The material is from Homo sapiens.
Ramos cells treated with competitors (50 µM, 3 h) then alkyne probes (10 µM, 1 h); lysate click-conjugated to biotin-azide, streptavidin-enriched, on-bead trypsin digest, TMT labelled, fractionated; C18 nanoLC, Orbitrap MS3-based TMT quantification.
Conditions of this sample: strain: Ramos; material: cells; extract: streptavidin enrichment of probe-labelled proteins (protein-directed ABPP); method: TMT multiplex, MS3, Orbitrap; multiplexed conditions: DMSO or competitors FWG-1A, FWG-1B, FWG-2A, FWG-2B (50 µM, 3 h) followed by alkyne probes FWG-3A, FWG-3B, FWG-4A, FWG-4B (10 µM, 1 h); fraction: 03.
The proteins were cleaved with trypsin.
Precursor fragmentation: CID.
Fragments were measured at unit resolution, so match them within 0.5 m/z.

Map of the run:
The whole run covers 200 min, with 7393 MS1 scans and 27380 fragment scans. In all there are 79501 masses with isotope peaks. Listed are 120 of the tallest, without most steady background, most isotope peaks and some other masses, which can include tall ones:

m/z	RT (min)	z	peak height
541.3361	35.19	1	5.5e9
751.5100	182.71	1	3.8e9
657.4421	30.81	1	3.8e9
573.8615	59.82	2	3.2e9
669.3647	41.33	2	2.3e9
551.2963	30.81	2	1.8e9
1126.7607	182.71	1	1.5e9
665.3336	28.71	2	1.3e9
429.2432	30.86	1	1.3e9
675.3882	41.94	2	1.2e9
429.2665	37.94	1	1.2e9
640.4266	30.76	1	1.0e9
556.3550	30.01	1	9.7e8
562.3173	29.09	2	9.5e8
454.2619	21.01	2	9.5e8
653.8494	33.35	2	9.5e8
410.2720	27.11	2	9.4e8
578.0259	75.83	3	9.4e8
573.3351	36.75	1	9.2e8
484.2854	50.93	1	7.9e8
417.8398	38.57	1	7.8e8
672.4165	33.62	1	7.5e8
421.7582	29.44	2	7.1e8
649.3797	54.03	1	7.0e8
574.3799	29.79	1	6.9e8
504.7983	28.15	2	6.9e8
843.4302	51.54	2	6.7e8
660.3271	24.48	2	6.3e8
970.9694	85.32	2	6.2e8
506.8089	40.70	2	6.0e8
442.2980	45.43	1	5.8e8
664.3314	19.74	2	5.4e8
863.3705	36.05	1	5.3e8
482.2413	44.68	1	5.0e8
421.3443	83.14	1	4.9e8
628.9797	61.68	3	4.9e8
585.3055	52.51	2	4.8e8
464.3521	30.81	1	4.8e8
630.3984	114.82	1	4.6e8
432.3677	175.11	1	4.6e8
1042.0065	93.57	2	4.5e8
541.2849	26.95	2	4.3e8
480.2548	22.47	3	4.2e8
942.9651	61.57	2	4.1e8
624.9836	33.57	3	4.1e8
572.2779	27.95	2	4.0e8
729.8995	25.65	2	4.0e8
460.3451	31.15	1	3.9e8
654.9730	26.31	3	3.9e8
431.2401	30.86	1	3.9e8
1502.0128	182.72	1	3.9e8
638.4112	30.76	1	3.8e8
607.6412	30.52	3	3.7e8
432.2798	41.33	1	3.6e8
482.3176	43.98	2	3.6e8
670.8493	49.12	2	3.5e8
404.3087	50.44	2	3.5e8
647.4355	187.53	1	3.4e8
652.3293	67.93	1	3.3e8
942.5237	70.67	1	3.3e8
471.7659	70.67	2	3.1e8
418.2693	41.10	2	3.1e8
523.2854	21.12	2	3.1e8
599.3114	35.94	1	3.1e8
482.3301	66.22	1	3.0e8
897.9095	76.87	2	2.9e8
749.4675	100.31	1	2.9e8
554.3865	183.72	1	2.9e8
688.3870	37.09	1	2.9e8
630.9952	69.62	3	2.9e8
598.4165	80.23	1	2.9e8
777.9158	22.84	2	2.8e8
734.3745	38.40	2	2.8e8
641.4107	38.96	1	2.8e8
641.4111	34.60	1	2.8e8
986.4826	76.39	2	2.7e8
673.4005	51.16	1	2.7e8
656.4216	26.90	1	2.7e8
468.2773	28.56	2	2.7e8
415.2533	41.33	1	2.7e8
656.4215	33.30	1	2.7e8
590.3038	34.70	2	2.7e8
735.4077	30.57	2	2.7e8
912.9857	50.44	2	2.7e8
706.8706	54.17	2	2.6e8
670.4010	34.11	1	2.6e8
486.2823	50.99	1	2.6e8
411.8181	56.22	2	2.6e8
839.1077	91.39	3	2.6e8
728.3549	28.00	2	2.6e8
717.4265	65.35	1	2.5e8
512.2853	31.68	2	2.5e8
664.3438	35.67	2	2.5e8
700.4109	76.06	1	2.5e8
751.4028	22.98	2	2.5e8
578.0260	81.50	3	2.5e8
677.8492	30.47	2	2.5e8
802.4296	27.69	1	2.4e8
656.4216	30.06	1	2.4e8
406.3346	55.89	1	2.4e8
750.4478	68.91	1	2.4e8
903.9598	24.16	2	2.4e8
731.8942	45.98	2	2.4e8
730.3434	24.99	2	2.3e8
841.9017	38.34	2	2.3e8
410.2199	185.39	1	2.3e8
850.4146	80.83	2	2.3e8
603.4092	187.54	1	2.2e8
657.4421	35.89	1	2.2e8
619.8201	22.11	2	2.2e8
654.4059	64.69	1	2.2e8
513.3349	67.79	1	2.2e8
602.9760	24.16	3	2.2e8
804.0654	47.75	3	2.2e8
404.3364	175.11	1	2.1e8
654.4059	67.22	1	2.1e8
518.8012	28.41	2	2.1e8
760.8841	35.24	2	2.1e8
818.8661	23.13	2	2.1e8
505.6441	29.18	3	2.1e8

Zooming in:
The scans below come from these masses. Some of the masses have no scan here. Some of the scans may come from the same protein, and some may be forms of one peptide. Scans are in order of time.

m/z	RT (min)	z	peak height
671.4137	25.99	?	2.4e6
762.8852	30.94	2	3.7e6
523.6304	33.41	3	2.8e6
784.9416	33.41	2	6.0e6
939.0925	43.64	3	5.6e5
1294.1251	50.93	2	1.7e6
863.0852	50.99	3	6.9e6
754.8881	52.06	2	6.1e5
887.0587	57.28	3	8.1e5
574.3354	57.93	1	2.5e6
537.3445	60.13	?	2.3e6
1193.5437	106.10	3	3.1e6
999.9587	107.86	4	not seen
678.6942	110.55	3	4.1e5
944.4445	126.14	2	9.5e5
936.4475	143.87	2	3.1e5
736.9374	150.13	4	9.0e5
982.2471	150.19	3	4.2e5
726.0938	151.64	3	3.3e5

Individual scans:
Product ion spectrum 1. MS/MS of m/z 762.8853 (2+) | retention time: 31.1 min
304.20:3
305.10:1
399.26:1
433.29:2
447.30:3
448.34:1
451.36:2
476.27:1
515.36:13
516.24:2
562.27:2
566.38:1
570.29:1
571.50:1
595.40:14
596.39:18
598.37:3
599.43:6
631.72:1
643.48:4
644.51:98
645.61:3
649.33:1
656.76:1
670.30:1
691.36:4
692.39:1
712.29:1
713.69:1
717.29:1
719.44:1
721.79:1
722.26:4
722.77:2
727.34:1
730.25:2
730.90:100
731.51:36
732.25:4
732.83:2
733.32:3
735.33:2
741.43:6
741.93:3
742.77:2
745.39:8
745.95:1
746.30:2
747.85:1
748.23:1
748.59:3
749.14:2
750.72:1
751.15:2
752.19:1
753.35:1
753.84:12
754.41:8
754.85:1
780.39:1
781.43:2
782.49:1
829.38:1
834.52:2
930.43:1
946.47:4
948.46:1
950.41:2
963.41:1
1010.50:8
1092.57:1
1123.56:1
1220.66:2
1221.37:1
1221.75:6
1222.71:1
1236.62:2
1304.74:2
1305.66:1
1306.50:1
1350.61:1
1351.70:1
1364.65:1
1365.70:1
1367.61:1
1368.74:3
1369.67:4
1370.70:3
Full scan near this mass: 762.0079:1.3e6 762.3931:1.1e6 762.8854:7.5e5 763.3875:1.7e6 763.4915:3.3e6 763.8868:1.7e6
Peak assignments:
515.36 y4
562.27 b2 +[TMTpro]-QE
691.36 b3 +E
748.59 b4 +G
1010.50 b6 +M[Oxidation]D
946.47 y8-NH3
730.25 b4-H2O
731.51 b4-NH3
753.84 parent-H2O^2+
516.24 y4 M+1
692.39 b3 M+1
Top candidate: [TMTpro]-QEEGM[Oxidation]DLINR
Reliability: 99%

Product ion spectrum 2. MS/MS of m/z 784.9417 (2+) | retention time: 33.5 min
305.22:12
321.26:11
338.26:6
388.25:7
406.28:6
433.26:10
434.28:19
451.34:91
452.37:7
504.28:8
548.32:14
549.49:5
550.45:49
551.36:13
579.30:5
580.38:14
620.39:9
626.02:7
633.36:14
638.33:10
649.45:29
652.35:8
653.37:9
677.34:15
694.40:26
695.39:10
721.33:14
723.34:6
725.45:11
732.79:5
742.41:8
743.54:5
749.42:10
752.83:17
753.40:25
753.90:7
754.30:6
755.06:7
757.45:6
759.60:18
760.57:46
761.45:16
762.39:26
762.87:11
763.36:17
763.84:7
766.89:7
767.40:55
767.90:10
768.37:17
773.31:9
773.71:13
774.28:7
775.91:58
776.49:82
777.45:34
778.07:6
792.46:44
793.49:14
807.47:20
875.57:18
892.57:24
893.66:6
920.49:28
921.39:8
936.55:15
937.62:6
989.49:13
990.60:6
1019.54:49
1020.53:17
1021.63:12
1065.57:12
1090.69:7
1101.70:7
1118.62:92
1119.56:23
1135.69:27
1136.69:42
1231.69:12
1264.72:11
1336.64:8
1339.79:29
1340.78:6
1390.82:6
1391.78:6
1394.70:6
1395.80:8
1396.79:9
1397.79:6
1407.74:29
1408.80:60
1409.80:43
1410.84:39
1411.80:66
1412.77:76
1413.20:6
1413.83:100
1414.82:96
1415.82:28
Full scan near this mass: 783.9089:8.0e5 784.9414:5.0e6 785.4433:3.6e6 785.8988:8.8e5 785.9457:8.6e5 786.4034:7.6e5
Peak assignments:
451.34 y1 +K[TMTpro]
550.45 y2 +V
892.57 y5 +DQV
1021.63 y6 +E
1135.69 y7 +N
434.28 b1 +[TMTpro]-E
548.32 b2 +N
677.34 b3 +E
792.46 b4 +D
920.49 b5 +Q
1019.54 b6 +V
1118.62 b7 +V
760.57 y4-NH3
875.57 y5-NH3
1101.70 b7-NH3
406.28 a1
1090.69 a7
649.45 y3 or a3
775.91 parent-H2O^2+
452.37 y1 M+1
549.49 b2 M+1
551.36 y2 M+1
761.45 y4-NH3 M+1
793.49 b4 M+1
893.66 y5 M+1
921.39 b5 M+1
1020.53 b6 M+1
1119.56 b7 M+1
Top candidate: [TMTpro]-ENEDQVVK[TMTpro]
Reliability: 95%

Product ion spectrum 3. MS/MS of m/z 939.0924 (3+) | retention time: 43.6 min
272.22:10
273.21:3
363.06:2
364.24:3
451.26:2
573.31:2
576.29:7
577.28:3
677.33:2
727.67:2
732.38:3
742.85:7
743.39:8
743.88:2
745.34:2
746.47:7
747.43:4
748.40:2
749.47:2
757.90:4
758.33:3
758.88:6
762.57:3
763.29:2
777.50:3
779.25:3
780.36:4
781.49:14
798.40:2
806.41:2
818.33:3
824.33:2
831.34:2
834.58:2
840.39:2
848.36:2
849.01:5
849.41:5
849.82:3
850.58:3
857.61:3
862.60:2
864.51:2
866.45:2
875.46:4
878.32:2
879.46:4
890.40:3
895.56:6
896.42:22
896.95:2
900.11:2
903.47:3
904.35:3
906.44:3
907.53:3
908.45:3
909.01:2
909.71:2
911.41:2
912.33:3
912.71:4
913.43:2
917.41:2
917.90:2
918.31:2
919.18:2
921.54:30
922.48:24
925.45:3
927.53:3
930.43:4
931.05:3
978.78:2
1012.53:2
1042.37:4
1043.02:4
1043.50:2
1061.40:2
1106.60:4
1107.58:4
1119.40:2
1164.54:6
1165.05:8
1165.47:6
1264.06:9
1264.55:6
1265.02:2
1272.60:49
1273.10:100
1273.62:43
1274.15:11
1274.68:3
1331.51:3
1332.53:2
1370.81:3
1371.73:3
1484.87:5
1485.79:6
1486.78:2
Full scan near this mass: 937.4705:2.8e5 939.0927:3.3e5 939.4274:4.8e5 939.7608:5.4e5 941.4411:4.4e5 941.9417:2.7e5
Peak assignments:
272.22 y2 +PR
732.38 y6
1331.51 y11
746.47 b4
906.44 b5 +C[Carbamidomethyl]
1106.60 b7 +AE
1370.81 b9 +TY
1484.87 b10 +N
1272.60 b19^2+
747.43 b4 M+1
1332.53 y11 M+1
1371.73 b9 M+1
Top candidate: [TMTpro]-RVSVC[Carbamidomethyl]AETYNPDEEEEDTDPR
Reliability: 99%

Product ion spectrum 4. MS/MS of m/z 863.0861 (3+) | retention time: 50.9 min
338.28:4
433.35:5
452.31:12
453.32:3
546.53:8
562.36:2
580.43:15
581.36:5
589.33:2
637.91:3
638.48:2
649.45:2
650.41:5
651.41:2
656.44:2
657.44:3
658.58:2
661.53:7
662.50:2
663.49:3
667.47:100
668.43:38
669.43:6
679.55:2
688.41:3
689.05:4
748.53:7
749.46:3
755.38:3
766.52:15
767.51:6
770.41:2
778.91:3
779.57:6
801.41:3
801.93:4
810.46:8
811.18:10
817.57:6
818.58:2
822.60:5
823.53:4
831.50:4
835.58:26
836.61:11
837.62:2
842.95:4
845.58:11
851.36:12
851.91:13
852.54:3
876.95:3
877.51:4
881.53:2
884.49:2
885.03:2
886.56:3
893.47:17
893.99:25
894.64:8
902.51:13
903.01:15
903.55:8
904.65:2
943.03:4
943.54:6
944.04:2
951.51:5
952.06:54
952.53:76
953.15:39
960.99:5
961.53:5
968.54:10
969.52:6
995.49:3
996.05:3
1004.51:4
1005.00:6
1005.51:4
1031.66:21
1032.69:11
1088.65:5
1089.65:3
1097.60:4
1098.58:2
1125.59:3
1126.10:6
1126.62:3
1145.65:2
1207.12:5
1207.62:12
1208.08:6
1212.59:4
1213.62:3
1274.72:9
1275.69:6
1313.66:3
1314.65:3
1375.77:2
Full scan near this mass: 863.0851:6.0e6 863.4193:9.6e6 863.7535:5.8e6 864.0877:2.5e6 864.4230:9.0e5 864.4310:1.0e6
Peak assignments:
338.28 y2 +YR
452.31 y3 +N
580.43 y4 +Q
667.47 y5 +S
766.52 y6 +V
968.54 y8 +TT
1097.60 y9 +E
1212.59 y10 +D
1313.66 y11 +T
657.44 y11^2+
778.91 y14^2+ +GGE
433.35 b1 +[TMTpro]-Q
546.53 b2 +I
661.53 b3 +D
748.53 b4 +S
835.58 b5 +S
1031.66 b7 +PV
1088.65 b8 +G
1145.65 b9 +G
1274.72 b10 +E
1375.77 b11 +T
810.46 b13^2+ +DE
562.36 y4-H2O
649.45 y5-H2O
650.41 y5-NH3
951.51 y8-NH3
817.57 b5-H2O
851.91 b14-H2O^2+
902.51 b15-H2O^2+
952.06 b16-H2O^2+
453.32 y3 M+1
581.36 y4 M+1
651.41 y5-NH3 M+1
662.50 b3 M+1
668.43 y5 M+1
767.51 y6 M+1
836.61 b5 M+1
969.52 y8 M+1
1032.69 b7 M+1
1089.65 b8 M+1
1098.58 y9 M+1
1213.62 y10 M+1
1275.69 b10 M+1
1314.65 y11 M+1
Top candidate: [TMTpro]-QIDSSPVGGETDETTVSQNYR
Reliability: 99%

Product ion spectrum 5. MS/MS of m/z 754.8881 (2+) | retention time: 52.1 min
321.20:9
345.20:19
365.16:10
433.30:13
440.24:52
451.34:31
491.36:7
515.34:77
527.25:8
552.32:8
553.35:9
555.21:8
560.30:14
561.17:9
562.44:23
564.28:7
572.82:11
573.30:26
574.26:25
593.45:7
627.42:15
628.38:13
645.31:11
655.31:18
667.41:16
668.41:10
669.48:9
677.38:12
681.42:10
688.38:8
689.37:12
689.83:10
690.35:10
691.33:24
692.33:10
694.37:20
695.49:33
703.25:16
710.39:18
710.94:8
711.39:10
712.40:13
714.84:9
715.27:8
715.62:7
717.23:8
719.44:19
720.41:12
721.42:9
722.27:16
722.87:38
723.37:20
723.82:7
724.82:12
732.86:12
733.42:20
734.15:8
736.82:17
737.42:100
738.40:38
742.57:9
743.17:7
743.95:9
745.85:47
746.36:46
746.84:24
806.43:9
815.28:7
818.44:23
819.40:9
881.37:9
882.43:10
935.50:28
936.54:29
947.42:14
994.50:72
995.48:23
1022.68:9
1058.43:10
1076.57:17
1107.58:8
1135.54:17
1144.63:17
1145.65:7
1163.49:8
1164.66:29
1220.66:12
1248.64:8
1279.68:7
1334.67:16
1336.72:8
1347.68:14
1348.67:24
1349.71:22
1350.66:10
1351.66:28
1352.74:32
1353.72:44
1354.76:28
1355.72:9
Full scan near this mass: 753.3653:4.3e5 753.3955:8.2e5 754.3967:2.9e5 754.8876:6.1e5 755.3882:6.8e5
Compared with scan 1, the neutral mass is about 15.99 Da lighter. The peaks in common include that scan's b2, b3 and y4. Moved by the same mass: that scan's b6 to 994.50.
Peak assignments:
515.34 y4
818.44 y7 +GMD
947.42 y8 +E
1076.57 y9 +E
433.30 b1 +[TMTpro]-Q
562.44 b2 +E
691.33 b3 +E
994.50 b6 +GMD
1107.58 b7 +L
1220.66 b8 +I
1334.67 b9 +N
745.85 parent-H2O^2+
692.33 b3 M+1
819.40 y7 M+1
995.48 b6 M+1
Top candidate: [TMTpro]-QEEGMDLINR
Reliability: 99%

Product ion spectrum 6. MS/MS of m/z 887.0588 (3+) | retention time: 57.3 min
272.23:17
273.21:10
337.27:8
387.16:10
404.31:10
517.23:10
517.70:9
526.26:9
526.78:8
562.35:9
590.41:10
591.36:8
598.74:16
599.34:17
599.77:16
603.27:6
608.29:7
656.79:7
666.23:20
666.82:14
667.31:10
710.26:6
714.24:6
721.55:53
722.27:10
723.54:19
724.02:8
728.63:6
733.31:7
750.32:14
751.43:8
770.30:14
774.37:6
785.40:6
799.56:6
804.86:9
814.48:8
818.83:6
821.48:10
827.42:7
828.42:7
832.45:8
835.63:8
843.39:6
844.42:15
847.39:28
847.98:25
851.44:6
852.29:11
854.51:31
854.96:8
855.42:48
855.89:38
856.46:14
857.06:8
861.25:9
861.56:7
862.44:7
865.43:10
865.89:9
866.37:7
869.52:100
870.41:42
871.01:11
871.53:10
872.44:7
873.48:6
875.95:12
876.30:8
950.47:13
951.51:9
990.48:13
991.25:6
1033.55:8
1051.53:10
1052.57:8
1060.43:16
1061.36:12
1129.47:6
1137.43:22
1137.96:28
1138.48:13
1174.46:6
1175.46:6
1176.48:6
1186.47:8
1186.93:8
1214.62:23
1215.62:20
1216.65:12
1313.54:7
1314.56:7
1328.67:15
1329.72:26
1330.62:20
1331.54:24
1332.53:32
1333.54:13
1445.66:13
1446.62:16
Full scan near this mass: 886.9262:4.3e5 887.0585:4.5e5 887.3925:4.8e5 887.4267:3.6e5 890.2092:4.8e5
Compared with scan 3, this peptide measures about 156.10 Da lighter. The peaks in common include scan 3's y2 and y11. Moved by the same mass: scan 3's b4 to 590.41 (b3 here), b5 to 750.32 (b4 here), b7 to 950.47 (b6 here), b9 to 1214.62 (b8 here), b10 to 1328.67 (b9 here).
Peak assignments:
272.23 y2 +PR
387.16 y3 +D
603.27 y5 +DT
861.25 y7 +EE
990.48 y8 +E
1331.54 y11 +PDE
666.23 y11^2+
1445.66 y12 +N
723.54 y12^2+
804.86 y13^2+ +Y
855.42 y14^2+ +T
404.31 b1 +[TMTpro]-V
590.41 b3 +SV
750.32 b4 +C[Carbamidomethyl]
821.48 b5 +A
950.47 b6 +E
1051.53 b7 +T
1214.62 b8 +Y
1328.67 b9 +N
835.63 b12^2+ +PDE
1137.43 b17^2+
843.39 y7-H2O
844.42 y7-NH3
1313.54 y11-H2O
1033.55 b7-H2O
562.35 a3
751.43 b4 M+1
951.51 b6 M+1
1052.57 b7 M+1
1215.62 b8 M+1
Top candidate: [TMTpro]-VSVC[Carbamidomethyl]AETYNPDEEEEDTDPR
Reliability: 99%

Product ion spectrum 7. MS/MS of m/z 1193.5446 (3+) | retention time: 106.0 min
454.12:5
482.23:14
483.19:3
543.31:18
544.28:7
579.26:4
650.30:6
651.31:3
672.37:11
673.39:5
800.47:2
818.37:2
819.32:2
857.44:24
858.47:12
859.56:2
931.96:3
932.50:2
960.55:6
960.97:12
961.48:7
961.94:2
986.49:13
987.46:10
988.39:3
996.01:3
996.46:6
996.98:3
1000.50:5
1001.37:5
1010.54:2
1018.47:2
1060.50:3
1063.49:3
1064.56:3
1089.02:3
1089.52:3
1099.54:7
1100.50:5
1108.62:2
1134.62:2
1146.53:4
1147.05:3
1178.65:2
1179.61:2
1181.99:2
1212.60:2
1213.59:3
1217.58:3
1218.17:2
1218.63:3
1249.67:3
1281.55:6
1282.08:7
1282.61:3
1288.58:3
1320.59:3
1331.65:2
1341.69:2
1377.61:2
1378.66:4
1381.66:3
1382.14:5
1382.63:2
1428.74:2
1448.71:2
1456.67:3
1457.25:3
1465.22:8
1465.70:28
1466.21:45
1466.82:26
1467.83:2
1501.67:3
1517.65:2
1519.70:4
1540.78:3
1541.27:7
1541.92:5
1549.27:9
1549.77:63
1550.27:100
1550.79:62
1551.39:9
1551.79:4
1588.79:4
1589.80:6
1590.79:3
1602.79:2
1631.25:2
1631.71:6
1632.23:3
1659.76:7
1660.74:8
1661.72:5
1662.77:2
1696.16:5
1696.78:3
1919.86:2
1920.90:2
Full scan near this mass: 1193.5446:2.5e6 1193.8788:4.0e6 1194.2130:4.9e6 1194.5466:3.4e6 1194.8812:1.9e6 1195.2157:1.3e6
Peak assignments:
543.31 y5
672.37 y6 +E
800.47 y7 +Q
857.44 y8 +G
986.49 y9 +E
1099.54 y10 +L
1212.60 y11 +L
1341.69 y12 +E
1428.74 y13 +S
1602.79 y15 +SS
931.96 y17^2+ +PY
1919.86 y18 +G
960.55 y18^2+
996.01 y19^2+ +A
1465.22 y30^2+
1549.27 y32^2+ +PA
482.23 b3 +[Acetyl]-M[Oxidation]EY
579.26 b4 +P
650.30 b5 +A
818.37 b7 +PA
1018.47 b9 +TV
1146.53 b10 +Q
1217.58 b11 +A
1288.58 b12 +A
1517.65 b15 +DGG
1588.79 b16 +A
1659.76 b17 +A
1000.50 b9-H2O
454.12 a3
483.19 b3 M+1
544.28 y5 M+1
651.31 b5 M+1
673.39 y6 M+1
858.47 y8 M+1
987.46 y9 M+1
1100.50 y10 M+1
1660.74 b17 M+1
1920.90 y18 M+1
Top candidate: [Acetyl]-M[Oxidation]EYPAPATVQAADGGAAGPYSSSELLEGQEPDGVR
Reliability: 99%

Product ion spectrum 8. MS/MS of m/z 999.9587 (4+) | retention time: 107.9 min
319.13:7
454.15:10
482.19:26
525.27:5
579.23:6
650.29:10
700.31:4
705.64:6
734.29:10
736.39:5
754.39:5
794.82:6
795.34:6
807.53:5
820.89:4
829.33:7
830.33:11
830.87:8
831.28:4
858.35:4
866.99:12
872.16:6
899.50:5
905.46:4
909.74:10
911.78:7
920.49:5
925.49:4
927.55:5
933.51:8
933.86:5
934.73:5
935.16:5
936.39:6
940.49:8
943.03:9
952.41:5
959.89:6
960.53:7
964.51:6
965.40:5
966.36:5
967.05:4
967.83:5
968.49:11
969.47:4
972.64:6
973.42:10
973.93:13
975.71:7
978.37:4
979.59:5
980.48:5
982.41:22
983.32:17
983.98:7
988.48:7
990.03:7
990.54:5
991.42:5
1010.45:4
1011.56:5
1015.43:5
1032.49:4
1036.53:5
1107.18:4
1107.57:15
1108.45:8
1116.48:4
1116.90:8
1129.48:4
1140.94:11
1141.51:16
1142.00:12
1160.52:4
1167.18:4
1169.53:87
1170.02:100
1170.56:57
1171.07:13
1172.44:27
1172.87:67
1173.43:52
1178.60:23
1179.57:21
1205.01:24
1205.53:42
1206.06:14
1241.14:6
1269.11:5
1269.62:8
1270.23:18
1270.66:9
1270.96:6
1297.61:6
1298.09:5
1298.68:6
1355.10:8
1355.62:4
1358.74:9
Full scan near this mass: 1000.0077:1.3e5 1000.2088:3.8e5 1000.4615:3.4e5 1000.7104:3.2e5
Compared with scan 7, the neutral mass is about 418.19 Da heavier. Shared peaks include that scan's b3, b4 and b5. Moved by the same mass, divided by the ion's charge: that scan's y17^2+ to 1141.51 (y20^2+ here), y18^2+ to 1170.02 (y21^2+ here), y19^2+ to 1205.53 (y22^2+ here).
Peak assignments:
1141.51 y20^2+
1170.02 y21^2+ +G
1205.53 y22^2+ +A
1269.11 y24^2+ +GA
1355.10 y26^2+ +DG
1116.90 y33^3+
1172.87 y35^3+ +PA
1270.23 y37^3+ +EY
319.13 b2 +[Acetyl]-M[Oxidation]E
482.19 b3 +Y
579.23 b4 +P
650.29 b5 +A
830.33 b17^2+
1270.66 b12-H2O
454.15 a3
Top candidate: [Acetyl]-M[Oxidation]EYPAPATVQAADGGAAGPYSSSELLEGQEPDGVRFDR
Reliability: 90%

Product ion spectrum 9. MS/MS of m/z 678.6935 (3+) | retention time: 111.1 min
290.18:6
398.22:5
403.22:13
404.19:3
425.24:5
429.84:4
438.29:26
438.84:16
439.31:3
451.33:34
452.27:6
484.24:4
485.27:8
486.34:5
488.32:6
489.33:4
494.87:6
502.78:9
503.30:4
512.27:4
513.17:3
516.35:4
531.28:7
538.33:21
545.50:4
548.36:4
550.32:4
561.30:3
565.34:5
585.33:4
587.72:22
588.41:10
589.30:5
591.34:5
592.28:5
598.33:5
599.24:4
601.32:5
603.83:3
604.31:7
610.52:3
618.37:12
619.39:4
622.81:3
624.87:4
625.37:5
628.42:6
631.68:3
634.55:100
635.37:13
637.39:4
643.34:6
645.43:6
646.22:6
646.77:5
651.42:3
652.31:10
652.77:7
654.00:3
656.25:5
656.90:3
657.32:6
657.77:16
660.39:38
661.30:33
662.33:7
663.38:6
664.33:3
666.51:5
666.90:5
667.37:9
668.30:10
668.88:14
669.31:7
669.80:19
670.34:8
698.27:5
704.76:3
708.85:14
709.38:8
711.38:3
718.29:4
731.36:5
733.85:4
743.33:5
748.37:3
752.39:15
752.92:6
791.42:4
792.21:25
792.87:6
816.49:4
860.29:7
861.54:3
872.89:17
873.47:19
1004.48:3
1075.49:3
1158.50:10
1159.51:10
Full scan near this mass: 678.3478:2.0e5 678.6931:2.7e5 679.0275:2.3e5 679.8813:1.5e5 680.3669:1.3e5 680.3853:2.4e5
Peak assignments:
290.18 y2 +RD
403.22 y3 +L
531.28 y4 +Q
618.37 y5 +S
731.36 y6 +L
1004.48 b6
502.78 b6^2+
1075.49 b7 +A
538.33 b7^2+
587.72 b8^2+ +V
652.31 b9^2+ +E
708.85 b10^2+ +L
752.39 b11^2+ +S
873.47 b13^2+ +QL
404.19 y3 M+1
619.39 y5 M+1
Top candidate: [TMTpro]-EIEQEAAVELSQLRD
Reliability: 90%

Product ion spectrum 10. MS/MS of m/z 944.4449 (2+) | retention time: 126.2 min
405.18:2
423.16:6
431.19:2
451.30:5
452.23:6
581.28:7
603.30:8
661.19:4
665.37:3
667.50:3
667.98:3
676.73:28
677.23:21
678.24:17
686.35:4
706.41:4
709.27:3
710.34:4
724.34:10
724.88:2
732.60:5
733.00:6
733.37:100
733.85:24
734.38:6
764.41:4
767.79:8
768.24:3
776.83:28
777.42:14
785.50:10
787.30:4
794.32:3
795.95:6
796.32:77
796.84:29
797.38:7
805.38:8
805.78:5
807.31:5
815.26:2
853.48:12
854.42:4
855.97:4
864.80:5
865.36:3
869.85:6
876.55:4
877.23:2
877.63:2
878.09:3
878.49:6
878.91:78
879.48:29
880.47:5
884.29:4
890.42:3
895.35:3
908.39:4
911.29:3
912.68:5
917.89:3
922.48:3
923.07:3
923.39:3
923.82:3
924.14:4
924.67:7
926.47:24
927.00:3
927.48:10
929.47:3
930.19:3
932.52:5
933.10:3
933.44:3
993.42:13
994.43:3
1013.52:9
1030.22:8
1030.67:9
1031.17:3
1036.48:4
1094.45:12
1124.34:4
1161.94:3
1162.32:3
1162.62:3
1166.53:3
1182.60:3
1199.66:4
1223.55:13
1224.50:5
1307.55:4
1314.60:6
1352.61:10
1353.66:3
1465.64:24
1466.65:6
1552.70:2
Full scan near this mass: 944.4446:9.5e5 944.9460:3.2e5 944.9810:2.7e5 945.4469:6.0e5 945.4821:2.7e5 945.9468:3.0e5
Peak assignments:
423.16 y4
665.37 y6 +EI
794.32 y7 +E
895.35 y8 +T
1307.55 y12
452.23 b1 +[TMTpro]-M[Oxidation]
581.28 b2 +E
807.31 b4 +PE
922.48 b5 +D
993.42 b6 +A
1094.45 b7 +T
1223.55 b8 +E
1352.61 b9 +E
1465.64 b10 +I
1552.70 b11 +S
405.18 y4-H2O
994.43 b6 M+1
1224.50 b8 M+1
1353.66 b9 M+1
1466.65 b10 M+1
Top candidate: [TMTpro]-M[Oxidation]EPEDATEEISGFL
Reliability: 90%

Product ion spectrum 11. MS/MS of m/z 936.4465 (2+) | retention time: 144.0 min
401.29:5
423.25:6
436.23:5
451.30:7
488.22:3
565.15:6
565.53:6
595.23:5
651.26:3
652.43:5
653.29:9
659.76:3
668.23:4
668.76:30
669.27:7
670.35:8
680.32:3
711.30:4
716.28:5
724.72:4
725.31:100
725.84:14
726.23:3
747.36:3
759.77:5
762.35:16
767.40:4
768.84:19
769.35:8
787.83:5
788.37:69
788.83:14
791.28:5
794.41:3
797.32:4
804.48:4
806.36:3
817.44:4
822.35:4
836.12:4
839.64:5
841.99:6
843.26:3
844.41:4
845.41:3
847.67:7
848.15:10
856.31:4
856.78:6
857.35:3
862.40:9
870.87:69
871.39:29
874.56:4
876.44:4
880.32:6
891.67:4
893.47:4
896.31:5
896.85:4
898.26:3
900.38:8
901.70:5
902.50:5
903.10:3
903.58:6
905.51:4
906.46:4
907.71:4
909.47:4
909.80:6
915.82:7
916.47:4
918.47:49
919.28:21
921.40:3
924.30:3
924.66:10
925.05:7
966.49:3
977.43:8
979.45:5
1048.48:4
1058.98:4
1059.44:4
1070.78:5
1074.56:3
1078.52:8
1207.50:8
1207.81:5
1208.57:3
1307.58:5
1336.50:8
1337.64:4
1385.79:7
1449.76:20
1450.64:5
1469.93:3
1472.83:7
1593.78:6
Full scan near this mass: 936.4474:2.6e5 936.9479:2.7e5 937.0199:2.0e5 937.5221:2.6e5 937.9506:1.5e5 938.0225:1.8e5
Relative to scan 10, the neutral mass is about 16.00 Da lighter. Shared peaks include scan 10's y4, y7 and y12. Shifted by that mass: scan 10's b1 to 436.23, b4 to 791.28, b5 to 906.46, b6 to 977.43, b7 to 1078.52.
Peak assignments:
423.25 y4
794.41 y7 +EEI
966.49 y9 +AT
1307.58 y12 +PED
436.23 b1 +[TMTpro]-M
791.28 b4 +EPE
906.46 b5 +D
977.43 b6 +A
1078.52 b7 +T
1207.50 b8 +E
1336.50 b9 +E
1449.76 b10 +I
1593.78 b12 +SG
1337.64 b9 M+1
1450.64 b10 M+1
Top candidate: [TMTpro]-MEPEDATEEISGFL
Reliability: 90%

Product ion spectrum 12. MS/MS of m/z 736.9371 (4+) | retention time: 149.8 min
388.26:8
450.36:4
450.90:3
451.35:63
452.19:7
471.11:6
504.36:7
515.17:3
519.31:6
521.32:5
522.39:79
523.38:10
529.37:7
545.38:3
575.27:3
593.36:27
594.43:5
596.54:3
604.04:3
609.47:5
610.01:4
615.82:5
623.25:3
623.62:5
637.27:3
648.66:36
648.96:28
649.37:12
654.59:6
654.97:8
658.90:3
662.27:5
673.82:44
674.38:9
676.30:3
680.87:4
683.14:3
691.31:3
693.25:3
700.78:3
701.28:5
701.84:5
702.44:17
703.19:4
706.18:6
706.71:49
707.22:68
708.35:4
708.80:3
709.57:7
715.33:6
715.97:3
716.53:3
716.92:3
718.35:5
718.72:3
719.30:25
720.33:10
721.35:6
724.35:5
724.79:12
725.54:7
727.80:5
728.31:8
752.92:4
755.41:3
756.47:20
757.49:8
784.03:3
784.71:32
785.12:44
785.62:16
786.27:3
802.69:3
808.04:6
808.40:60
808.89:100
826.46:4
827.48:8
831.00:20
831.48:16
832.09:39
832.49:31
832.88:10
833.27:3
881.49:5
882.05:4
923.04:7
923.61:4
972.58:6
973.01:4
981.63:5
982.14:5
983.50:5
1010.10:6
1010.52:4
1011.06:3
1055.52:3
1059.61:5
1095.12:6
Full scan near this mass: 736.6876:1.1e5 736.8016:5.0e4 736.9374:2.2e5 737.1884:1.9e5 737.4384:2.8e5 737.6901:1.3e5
Peak assignments:
451.35 y1 +K[TMTpro]
522.39 y2 +A
593.36 y3 +A
756.47 y4 +Y
827.48 y5 +A
702.44 b7^2+
831.00 b10^2+ +TGV
452.19 y1 M+1
523.38 y2 M+1
594.43 y3 M+1
757.49 y4 M+1
Top candidate: [TMTpro]-K[TMTpro]GFSYLVTGVTTVGVAYAAK[TMTpro]
Reliability: 99%

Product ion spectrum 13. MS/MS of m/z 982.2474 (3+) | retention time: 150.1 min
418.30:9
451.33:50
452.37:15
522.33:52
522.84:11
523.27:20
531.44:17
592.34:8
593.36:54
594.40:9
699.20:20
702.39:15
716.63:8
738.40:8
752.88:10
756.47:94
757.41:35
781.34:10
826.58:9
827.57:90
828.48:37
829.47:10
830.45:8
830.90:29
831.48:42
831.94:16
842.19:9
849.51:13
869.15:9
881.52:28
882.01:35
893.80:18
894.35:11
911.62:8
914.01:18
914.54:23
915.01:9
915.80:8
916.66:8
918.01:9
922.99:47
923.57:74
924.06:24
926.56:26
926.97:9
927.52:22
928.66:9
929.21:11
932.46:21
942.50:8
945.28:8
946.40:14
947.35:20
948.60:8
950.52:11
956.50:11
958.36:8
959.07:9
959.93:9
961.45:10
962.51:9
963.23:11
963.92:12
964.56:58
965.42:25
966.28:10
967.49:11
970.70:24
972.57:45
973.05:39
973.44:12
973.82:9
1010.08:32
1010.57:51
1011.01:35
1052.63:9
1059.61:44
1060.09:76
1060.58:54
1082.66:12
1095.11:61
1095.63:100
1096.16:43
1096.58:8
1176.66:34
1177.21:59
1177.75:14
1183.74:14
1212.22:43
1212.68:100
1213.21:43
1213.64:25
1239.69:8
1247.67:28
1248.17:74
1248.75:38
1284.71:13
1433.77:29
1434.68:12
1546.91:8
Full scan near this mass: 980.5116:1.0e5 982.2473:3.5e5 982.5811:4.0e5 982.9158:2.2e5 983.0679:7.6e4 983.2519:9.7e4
The same neutral mass as scan 12, in a different charge state and at about the same time. Recurring here: that scan's b10^2+, y1, y2, y3, y4 and y5.
Peak assignments:
451.33 y1 +K[TMTpro]
522.33 y2 +A
593.36 y3 +A
756.47 y4 +Y
827.57 y5 +A
926.56 y6 +V
1082.66 y8 +VG
1183.74 y9 +T
592.34 y9^2+
1284.71 y10 +T
959.07 y16^2+
831.48 b10^2+
882.01 b11^2+ +T
1010.08 b14^2+ +TVG
1060.09 b15^2+ +V
1095.11 b16^2+ +A
1176.66 b17^2+ +Y
1212.68 b18^2+ +A
1248.17 b19^2+ +A
1239.69 b19-NH3^2+
452.37 y1 M+1
594.40 y3 M+1
757.41 y4 M+1
828.48 y5 M+1
Top candidate: [TMTpro]-K[TMTpro]GFSYLVTGVTTVGVAYAAK[TMTpro]
Reliability: 99%

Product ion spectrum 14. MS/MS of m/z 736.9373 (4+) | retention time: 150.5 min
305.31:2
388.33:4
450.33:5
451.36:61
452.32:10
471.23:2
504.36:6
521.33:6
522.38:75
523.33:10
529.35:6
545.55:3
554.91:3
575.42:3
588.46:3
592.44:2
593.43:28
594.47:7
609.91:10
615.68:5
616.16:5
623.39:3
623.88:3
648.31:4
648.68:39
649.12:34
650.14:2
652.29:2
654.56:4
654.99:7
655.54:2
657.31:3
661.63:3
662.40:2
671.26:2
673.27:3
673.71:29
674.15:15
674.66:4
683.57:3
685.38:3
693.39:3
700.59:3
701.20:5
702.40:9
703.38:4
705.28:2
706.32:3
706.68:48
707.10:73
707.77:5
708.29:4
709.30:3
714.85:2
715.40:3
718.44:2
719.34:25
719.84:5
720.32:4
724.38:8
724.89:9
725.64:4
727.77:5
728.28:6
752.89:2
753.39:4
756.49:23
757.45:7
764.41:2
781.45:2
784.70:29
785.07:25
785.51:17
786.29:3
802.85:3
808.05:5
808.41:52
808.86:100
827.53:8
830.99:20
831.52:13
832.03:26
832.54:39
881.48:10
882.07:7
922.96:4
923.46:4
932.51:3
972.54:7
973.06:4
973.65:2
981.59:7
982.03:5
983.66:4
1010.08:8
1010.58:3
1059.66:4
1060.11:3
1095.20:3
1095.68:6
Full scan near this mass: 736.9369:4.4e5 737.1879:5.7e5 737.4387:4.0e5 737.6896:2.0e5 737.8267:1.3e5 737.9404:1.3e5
The same neutral mass as scan 13, at another charge and at about the same time. The peaks in common include scan 13's b10^2+, y1, y2, y3, y4 and y5.
Peak assignments:
451.36 y1 +K[TMTpro]
522.38 y2 +A
593.43 y3 +A
756.49 y4 +Y
827.53 y5 +A
983.66 y7 +GV
702.40 b7^2+
830.99 b10^2+ +TGV
881.48 b11^2+ +T
452.32 y1 M+1
523.33 y2 M+1
594.47 y3 M+1
757.45 y4 M+1
Top candidate: [TMTpro]-K[TMTpro]GFSYLVTGVTTVGVAYAAK[TMTpro]
Reliability: 99%

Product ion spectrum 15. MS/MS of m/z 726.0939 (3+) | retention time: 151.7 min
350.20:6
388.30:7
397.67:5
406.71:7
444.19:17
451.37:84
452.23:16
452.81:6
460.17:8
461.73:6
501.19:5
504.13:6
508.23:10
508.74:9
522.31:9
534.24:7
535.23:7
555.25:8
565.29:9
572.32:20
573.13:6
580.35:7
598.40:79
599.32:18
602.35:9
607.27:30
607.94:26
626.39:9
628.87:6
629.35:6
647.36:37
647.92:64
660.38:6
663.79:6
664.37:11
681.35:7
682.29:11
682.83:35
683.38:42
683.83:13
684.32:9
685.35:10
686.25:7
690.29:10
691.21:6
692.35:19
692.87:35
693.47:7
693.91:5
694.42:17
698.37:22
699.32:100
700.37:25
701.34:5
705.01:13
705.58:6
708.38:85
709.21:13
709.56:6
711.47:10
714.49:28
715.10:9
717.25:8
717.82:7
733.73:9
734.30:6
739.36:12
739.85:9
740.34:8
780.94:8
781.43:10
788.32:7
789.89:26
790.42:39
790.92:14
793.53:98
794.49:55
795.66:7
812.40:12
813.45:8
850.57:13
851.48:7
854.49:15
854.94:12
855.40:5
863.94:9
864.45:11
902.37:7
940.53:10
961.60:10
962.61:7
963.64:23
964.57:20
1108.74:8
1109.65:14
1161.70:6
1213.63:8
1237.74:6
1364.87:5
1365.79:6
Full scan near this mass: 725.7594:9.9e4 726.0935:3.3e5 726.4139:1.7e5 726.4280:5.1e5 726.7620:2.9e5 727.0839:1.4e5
Peak assignments:
451.37 y1 +K[TMTpro]
598.40 y2 +M[Oxidation]
699.32 y3 +T
350.20 y3^2+
812.40 y4 +L
406.71 y4^2+
940.53 y6 +GA
692.87 y10^2+
694.42 b3 +[TMTpro]-YLL
793.53 b4 +V
961.60 b6 +PA
1108.74 b7 +F
647.36 b9^2+ +QG
1364.87 b10 +A
683.38 b10^2+
739.36 b11^2+ +L
790.42 b12^2+ +T
580.35 y2-H2O
681.35 y3-H2O
1365.79 y10-H2O
780.94 b12-H2O^2+
452.23 y1 M+1
599.32 y2 M+1
700.37 y3 M+1
794.49 b4 M+1
813.45 y4 M+1
962.61 b6 M+1
Top candidate: [TMTpro]-YLLVPAFQGALTM[Oxidation]K[TMTpro]
Reliability: 99%

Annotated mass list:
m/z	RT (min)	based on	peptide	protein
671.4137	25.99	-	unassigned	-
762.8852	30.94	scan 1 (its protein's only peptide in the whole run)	[TMTpro]-QEEGM[Oxidation]DLINR	PABIR1 (rests on one peptide)
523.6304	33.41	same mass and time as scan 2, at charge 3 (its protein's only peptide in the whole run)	[TMTpro]-ENEDQVVK[TMTpro]	ILVBL (rests on one peptide)
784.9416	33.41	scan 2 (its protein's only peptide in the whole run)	[TMTpro]-ENEDQVVK[TMTpro]	ILVBL (rests on one peptide)
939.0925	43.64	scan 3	[TMTpro]-RVSVC[Carbamidomethyl]AETYNPDEEEEDTDPR	PRKAR2A
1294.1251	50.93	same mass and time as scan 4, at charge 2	[TMTpro]-QIDSSPVGGETDETTVSQNYR	SEC16A
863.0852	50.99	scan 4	[TMTpro]-QIDSSPVGGETDETTVSQNYR	SEC16A
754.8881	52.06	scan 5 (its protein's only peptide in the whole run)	[TMTpro]-QEEGMDLINR	PABIR1 (rests on one peptide)
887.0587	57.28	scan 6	[TMTpro]-VSVC[Carbamidomethyl]AETYNPDEEEEDTDPR	PRKAR2A
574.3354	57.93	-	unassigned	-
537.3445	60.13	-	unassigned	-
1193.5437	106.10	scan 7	[Acetyl]-M[Oxidation]EYPAPATVQAADGGAAGPYSSSELLEGQEPDGVR	ZNF346
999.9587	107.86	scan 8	[Acetyl]-M[Oxidation]EYPAPATVQAADGGAAGPYSSSELLEGQEPDGVRFDR	ZNF346
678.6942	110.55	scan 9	[TMTpro]-EIEQEAAVELSQLRD	UQCRFS1
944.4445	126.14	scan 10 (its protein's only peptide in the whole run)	[TMTpro]-M[Oxidation]EPEDATEEISGFL	YY1AP1 (rests on one peptide)
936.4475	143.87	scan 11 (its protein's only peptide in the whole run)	[TMTpro]-MEPEDATEEISGFL	YY1AP1 (rests on one peptide)
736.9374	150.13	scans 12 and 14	[TMTpro]-K[TMTpro]GFSYLVTGVTTVGVAYAAK[TMTpro]	UQCRFS1 (or a close relative)
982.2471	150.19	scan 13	[TMTpro]-K[TMTpro]GFSYLVTGVTTVGVAYAAK[TMTpro]	UQCRFS1 (or a close relative)
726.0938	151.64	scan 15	[TMTpro]-YLLVPAFQGALTM[Oxidation]K[TMTpro]	IGBP1

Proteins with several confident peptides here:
- Scans 3 and 6: 2 peptides of cAMP-dependent protein kinase type II-alpha regulatory subunit (PRKAR2A, P13861). These scans cover residues 97-117 of its 404 residues.
- Scans 7 and 8: 2 peptides of Zinc finger protein 346 (ZNF346, Q9UL40). These scans cover residues 1-38 of its 294 residues.
- Scans 9, 12, 13 and 14: 2 peptides of Cytochrome b-c1 complex subunit Rieske, mitochondrial (UQCRFS1, P47985). These scans cover residues 111-130 and 183-197 of its 274 residues. 1 of the peptides could also come from a close relative.